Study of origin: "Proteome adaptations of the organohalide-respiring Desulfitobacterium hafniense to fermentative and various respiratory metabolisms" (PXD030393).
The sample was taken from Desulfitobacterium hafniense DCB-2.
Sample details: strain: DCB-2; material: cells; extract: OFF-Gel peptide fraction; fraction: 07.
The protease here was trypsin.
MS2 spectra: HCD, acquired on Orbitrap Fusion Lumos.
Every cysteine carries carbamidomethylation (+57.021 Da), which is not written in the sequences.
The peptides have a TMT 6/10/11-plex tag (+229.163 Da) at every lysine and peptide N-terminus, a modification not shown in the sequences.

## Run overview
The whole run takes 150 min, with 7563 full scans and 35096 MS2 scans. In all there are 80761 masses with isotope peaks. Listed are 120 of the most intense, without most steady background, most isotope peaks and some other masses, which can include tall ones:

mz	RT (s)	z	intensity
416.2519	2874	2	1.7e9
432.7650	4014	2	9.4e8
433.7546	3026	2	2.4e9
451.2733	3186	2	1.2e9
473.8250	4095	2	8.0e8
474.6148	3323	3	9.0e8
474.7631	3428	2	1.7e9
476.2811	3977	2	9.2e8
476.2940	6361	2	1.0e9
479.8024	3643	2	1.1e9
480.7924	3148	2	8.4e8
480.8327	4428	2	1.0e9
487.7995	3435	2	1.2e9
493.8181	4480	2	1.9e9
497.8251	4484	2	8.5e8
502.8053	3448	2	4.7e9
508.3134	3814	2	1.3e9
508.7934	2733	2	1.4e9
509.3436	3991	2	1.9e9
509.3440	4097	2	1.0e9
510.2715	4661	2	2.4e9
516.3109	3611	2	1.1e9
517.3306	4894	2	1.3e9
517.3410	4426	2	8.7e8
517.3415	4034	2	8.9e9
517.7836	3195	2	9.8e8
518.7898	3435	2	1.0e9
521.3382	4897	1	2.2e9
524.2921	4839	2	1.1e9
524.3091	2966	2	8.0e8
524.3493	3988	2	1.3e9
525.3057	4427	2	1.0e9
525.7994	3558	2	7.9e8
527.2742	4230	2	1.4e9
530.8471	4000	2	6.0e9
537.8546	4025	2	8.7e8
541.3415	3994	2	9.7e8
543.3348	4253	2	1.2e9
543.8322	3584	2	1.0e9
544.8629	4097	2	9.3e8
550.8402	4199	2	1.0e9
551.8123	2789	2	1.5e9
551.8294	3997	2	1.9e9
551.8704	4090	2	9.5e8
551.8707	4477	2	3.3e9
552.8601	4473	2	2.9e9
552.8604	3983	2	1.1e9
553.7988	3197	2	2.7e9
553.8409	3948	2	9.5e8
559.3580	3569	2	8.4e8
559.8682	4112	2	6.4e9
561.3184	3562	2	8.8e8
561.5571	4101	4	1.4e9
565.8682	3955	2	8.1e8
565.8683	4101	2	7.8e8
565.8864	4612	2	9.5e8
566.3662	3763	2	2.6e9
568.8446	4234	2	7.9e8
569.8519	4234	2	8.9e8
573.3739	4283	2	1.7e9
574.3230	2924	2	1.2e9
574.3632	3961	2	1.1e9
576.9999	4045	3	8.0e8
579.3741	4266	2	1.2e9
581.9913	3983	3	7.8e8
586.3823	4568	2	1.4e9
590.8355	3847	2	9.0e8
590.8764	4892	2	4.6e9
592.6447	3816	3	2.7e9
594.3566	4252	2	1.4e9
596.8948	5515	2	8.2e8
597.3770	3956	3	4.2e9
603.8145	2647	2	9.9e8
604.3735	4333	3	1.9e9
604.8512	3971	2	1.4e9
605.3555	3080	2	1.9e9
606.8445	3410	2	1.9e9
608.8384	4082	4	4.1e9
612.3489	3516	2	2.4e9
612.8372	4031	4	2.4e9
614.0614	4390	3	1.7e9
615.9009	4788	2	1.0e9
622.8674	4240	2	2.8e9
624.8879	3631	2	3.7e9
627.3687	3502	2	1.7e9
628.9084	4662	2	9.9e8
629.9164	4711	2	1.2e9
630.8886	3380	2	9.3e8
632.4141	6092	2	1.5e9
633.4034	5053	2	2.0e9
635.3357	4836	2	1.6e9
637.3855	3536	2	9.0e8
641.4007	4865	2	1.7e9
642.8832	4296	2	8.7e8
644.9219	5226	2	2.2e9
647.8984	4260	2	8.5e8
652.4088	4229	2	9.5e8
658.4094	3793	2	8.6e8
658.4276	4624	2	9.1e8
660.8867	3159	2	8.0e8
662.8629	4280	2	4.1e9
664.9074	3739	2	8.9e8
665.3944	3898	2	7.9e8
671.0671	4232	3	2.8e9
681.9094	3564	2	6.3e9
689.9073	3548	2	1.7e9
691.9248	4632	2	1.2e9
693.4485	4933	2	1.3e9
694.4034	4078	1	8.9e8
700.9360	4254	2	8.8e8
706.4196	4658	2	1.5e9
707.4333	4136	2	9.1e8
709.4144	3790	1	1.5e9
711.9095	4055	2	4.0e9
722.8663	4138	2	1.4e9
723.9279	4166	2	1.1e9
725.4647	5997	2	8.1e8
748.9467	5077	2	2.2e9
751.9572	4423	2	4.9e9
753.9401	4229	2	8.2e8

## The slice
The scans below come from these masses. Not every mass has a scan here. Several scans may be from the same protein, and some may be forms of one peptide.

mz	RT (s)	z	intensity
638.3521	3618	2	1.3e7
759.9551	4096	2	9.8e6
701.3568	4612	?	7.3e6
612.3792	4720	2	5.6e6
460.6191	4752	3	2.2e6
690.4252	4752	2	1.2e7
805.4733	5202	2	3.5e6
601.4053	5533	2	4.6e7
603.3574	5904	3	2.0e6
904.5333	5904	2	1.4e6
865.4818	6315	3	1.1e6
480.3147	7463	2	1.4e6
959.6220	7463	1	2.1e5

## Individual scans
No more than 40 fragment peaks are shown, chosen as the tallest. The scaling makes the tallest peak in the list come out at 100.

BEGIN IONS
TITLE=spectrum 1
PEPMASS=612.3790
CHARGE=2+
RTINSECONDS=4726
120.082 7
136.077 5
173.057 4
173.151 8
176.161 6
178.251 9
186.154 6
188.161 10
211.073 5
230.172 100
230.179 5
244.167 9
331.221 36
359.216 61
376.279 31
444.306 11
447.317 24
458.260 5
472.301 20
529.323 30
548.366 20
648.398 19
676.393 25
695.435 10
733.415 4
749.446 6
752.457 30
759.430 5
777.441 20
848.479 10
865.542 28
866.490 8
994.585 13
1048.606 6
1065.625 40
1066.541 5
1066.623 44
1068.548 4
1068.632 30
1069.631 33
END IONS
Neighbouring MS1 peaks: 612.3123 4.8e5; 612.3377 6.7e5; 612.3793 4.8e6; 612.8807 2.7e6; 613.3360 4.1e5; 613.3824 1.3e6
Assignments: {"y1 +K": 376.279, "y2 +A": 447.317, "y3 +T": 548.366, "y4 +F": 695.435, "y5 +G": 752.457, "y6 +L": 865.542, "b1 +E": 359.216, "b2 +L": 472.301, "b3 +G": 529.323, "b4 +F": 676.393, "b5 +T": 777.441, "b6 +A": 848.479, "b5-18": 759.430, "a1": 331.221, "a2": 444.306, "a4": 648.398, "a5": 749.446, "imm F": 120.082, "whole tag": 230.172}
What it could be:
* ELGFTAK, 99%

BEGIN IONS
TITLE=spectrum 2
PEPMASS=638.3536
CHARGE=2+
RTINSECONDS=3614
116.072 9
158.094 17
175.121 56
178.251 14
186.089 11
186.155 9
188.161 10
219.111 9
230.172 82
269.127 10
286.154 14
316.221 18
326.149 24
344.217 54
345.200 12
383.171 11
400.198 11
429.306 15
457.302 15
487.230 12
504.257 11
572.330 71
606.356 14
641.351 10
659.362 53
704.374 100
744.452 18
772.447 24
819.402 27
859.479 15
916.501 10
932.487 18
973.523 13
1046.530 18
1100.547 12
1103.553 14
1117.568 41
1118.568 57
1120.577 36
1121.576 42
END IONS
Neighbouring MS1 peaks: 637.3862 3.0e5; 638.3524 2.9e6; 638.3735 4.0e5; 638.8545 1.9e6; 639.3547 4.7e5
Assignments: {"y1 +R": 175.121, "y5": 504.257, "y7 +SL": 704.374, "y8 +D": 819.402, "y9 +I": 932.487, "b1 +N": 344.217, "b2 +I": 457.302, "b3 +D": 572.330, "b4 +S": 659.362, "b5 +L": 772.447, "b6 +S": 859.479, "b7 +G": 916.501, "b8 +G": 973.523, "y1-17": 158.094, "y2-17": 286.154, "y4-17": 400.198, "y5-17": 487.230, "b4-18": 641.351, "a1": 316.221, "a2": 429.306, "a5": 744.452, "internal GQ": 186.089, "whole tag": 230.172}
What it could be:
* NIDSLSGGQR, 99%

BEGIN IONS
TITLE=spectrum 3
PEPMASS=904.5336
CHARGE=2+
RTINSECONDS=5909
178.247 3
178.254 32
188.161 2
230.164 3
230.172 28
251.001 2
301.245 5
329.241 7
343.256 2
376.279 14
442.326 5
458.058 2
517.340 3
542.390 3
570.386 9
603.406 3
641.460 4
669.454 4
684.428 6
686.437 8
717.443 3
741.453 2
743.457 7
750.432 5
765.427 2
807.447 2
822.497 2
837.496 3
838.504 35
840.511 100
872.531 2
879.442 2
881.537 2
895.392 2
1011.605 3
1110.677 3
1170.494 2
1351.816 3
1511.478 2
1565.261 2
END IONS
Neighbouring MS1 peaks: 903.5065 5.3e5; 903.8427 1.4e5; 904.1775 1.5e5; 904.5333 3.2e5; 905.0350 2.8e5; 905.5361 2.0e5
Assignments: {"y1 +K": 376.279, "y3 +NL": 603.406, "b1 +V": 329.241, "b2 +L": 442.326, "b3 +Q": 570.386, "b4 +V": 669.454, "b6-64": 881.537, "a1": 301.245, "a3": 542.390, "a4": 641.460, "precursor-64^2+": 872.531, "whole tag": 230.172}
What it could be:
* VLQVM(ox)ELM(ox)NLK, 99%

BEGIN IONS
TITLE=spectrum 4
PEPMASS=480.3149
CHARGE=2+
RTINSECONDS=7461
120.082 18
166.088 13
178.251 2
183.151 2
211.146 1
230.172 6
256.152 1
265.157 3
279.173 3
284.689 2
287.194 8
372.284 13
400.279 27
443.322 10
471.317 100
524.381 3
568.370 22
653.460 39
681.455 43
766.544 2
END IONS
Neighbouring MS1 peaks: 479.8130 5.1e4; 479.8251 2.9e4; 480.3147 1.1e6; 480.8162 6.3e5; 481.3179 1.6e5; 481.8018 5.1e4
Assignments: {"y1 +F": 166.088, "y2 +I": 279.173, "b1 +G": 287.194, "b2 +L": 400.279, "b3 +A": 471.317, "b4 +P": 568.370, "b5 +L": 681.455, "a2": 372.284, "a3": 443.322, "a5": 653.460, "internal PL-28": 183.151, "internal PL": 211.146, "imm F": 120.082, "whole tag": 230.172}
What it could be:
* GLAPLIF, 99%

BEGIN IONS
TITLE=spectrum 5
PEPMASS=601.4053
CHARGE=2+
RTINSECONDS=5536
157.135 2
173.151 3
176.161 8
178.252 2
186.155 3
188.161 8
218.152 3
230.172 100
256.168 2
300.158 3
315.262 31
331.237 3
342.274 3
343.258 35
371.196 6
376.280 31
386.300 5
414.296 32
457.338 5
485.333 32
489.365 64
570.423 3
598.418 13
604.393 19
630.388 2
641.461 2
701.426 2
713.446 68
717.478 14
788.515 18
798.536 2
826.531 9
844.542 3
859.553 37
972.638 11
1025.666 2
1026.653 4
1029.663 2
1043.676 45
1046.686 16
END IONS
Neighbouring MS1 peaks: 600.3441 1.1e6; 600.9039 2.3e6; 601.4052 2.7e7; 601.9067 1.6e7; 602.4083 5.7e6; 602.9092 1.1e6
Assignments: {"y1 +K": 376.280, "y2 +L": 489.365, "y3 +D": 604.393, "y4 +L": 717.478, "y5 +A": 788.515, "y6 +A": 859.553, "b1 +L": 343.258, "b2 +A": 414.296, "b3 +A": 485.333, "b4 +L": 598.418, "b5 +D": 713.446, "b6 +L": 826.531, "a1": 315.262, "a2": 386.300, "a3": 457.338, "a4": 570.423, "a6": 798.536, "internal AAL": 256.168, "internal ALD": 300.158, "internal AALD": 371.196, "whole tag": 230.172}
What it could be:
* LAALDLK, 55%
* IAALDIK, 40%
Leucine and isoleucine cannot be told apart here.

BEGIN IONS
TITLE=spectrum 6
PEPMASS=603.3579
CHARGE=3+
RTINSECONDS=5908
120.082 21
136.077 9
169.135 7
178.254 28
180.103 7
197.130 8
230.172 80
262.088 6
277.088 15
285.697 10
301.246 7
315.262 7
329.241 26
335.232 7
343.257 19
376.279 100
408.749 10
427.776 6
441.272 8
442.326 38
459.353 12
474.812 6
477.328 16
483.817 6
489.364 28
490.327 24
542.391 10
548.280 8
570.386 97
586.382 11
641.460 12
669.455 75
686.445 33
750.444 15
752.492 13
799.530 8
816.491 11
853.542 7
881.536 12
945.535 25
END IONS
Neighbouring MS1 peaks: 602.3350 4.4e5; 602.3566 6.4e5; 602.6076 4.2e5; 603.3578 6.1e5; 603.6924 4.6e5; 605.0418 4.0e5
Same neutral mass as scan 3, in a different charge state and at about the same time. The peaks in common include scan 3's b1, b2, b3, b4 and y1.
Assignments: {"y1 +K": 376.279, "y2 +L": 489.364, "y4 +M(ox)N": 750.444, "b1 +V": 329.241, "b2 +L": 442.326, "b3 +Q": 570.386, "b4 +V": 669.455, "b5 +M(ox)": 816.491, "b6 +E": 945.535, "y3-17": 586.382, "y4-64": 686.445, "y5-64": 799.530, "b5-64": 752.492, "b6-64": 881.536, "a1": 301.246, "a3": 542.391, "a4": 641.460, "internal M(ox)N": 262.088, "internal M(ox)E": 277.088, "whole tag": 230.172}
What it could be:
* VLQVM(ox)ELM(ox)NLK, 99%

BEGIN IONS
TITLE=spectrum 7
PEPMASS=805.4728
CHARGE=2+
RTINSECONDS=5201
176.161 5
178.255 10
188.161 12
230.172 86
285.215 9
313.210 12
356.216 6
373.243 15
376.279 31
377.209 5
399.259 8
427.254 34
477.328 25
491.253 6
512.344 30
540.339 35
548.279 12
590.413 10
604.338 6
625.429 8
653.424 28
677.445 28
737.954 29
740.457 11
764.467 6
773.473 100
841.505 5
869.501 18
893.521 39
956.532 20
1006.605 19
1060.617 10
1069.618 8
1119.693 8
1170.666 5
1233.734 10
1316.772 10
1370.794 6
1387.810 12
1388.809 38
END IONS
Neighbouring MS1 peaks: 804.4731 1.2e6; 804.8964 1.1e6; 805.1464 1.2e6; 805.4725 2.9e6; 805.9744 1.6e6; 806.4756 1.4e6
Assignments: {"y1 +K": 376.279, "y2 +T": 477.328, "y3 +L": 590.413, "y4 +S": 677.445, "y6 +SE": 893.521, "y7 +I": 1006.605, "y8 +L": 1119.693, "y9 +N": 1233.734, "b1 +M(ox)": 377.209, "b2 +N": 491.253, "b3 +L": 604.338, "b2-64": 427.254, "b3-64": 540.339, "b4-64": 653.424, "b5-64": 740.457, "b6-64": 869.501, "b7-64": 956.532, "b8-64": 1069.618, "b9-64": 1170.666, "precursor-64^2+": 773.473, "whole tag": 230.172}
What it could be:
* M(ox)NLISESLTK, 99%

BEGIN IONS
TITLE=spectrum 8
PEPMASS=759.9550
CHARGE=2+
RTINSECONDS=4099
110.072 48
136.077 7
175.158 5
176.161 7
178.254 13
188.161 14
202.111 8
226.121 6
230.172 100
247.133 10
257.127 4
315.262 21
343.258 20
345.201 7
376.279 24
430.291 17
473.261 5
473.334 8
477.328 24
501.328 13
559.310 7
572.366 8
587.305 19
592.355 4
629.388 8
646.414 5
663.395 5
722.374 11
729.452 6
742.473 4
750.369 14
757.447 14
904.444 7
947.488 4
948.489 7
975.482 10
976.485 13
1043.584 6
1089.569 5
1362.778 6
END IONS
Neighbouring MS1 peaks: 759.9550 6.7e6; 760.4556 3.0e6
Assignments: {"y1 +K": 376.279, "y2 +T": 477.328, "y3 +D": 592.355, "y4 +A": 663.395, "b1 +I": 343.258, "b2 +S": 430.291, "b3 +A": 501.328, "b4 +A": 572.366, "b5 +G": 629.388, "b6 +Q": 757.447, "a1": 315.262, "a3": 473.334, "a6": 729.452, "internal AGQ": 257.127, "whole tag": 230.172}
What it could be:
* ISAAGQVADTK, 99%

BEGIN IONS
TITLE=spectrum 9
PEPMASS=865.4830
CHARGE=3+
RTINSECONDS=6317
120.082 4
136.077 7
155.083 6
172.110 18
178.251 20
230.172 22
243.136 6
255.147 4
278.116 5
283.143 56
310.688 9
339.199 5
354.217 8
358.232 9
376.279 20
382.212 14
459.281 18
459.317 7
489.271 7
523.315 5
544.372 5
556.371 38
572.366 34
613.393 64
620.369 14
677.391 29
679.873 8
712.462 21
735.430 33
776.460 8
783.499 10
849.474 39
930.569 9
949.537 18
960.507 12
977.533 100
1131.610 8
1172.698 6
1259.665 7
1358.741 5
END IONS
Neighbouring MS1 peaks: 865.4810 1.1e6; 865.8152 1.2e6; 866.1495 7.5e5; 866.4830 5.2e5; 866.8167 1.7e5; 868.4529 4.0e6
Assignments: {"y1 +K": 376.279, "y2 +M(ox)": 523.315, "y3 +P": 620.369, "y3^2+": 310.688, "y4 +G": 677.391, "y4^2+": 339.199, "y5 +V": 776.460, "b1 +Q": 358.232, "b2 +T": 459.281, "b3 +L": 572.366, "b4 +Y": 735.430, "b5 +N": 849.474, "b6 +Q": 977.533, "b8 +PG": 1131.610, "b9 +Q": 1259.665, "b10 +V": 1358.741, "y2-64": 459.317, "y3-64": 556.371, "y4-64": 613.393, "y5-64": 712.462, "y6-64": 783.499, "y7-64": 930.569, "y7-17^2+": 489.271, "y9-64": 1172.698, "b6-17": 960.507, "a3": 544.372, "a6": 949.537, "internal PG": 155.083, "internal LE": 243.136, "internal YN": 278.116, "internal QPG": 283.143, "internal PGQV": 382.212, "imm F": 120.082, "imm Y": 136.077, "whole tag": 230.172}
What it could be:
* QTLYNQPGQVLEFAVGPM(ox)K, 99%

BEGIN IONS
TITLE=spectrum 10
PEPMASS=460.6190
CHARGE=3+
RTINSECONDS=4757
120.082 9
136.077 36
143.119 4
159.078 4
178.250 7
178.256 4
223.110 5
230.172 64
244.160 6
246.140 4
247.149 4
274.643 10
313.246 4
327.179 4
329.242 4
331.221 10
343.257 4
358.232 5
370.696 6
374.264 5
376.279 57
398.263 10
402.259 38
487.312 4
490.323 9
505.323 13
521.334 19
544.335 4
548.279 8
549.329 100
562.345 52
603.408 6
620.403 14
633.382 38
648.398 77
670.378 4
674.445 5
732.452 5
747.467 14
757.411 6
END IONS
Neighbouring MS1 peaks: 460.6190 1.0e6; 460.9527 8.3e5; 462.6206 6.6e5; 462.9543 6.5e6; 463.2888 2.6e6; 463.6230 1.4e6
Assignments: {"y1 +K": 376.279, "y2 +E": 505.323, "y3 +G": 562.345, "y4 +A": 633.382, "y5 +V": 732.452, "b1 +T": 331.221, "b2 +A": 402.259, "b3 +F": 549.329, "b4 +V": 648.398, "b5 +V": 747.467, "y2-18": 487.312, "y2-18^2+": 244.160, "y3-18": 544.335, "a2": 374.264, "a3": 521.334, "a4": 620.403, "imm F": 120.082, "whole tag": 230.172}
What it could be:
* TAFVVAGEK, 99%

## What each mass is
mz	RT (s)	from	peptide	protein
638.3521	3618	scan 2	NIDSLSGGQR	potA
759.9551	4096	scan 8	ISAAGQVADTK	D-lactate dehydrogenase (cytochrome) (B8FVY5)
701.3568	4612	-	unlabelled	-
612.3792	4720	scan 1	ELGFTAK	ligA
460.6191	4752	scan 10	TAFVVAGEK	ligA
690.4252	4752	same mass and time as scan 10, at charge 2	TAFVVAGEK	ligA
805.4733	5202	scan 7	M(ox)NLISESLTK	D-lactate dehydrogenase (cytochrome) (B8FVY5)
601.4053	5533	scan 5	LAALDLK (I or L uncertain)	potA
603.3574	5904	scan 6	VLQVM(ox)ELM(ox)NLK	potA
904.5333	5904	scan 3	VLQVM(ox)ELM(ox)NLK	potA
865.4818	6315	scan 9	QTLYNQPGQVLEFAVGPM(ox)K	D-lactate dehydrogenase (cytochrome) (B8FVY5)
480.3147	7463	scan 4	GLAPLIF	ligA
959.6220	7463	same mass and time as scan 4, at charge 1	GLAPLIF	ligA

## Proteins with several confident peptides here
- Scans 1, 4 and 10: 3 peptides of DNA ligase (ligA, B8FP44). These scans cover residues 293-299, 500-506 and 625-633 of its 659 residues.
- Scans 2, 3, 5 and 6: 3 peptides of Spermidine/putrescine import ATP-binding protein PotA (potA, Q24XJ2). These scans cover residues 116-126, 132-141 and 163-169 of its 348 residues.
- Scans 7, 8 and 9: 3 peptides of D-lactate dehydrogenase (cytochrome) (Dhaf_0707, B8FVY5). These scans cover residues 61-71, 240-249 and 310-328 of its 433 residues.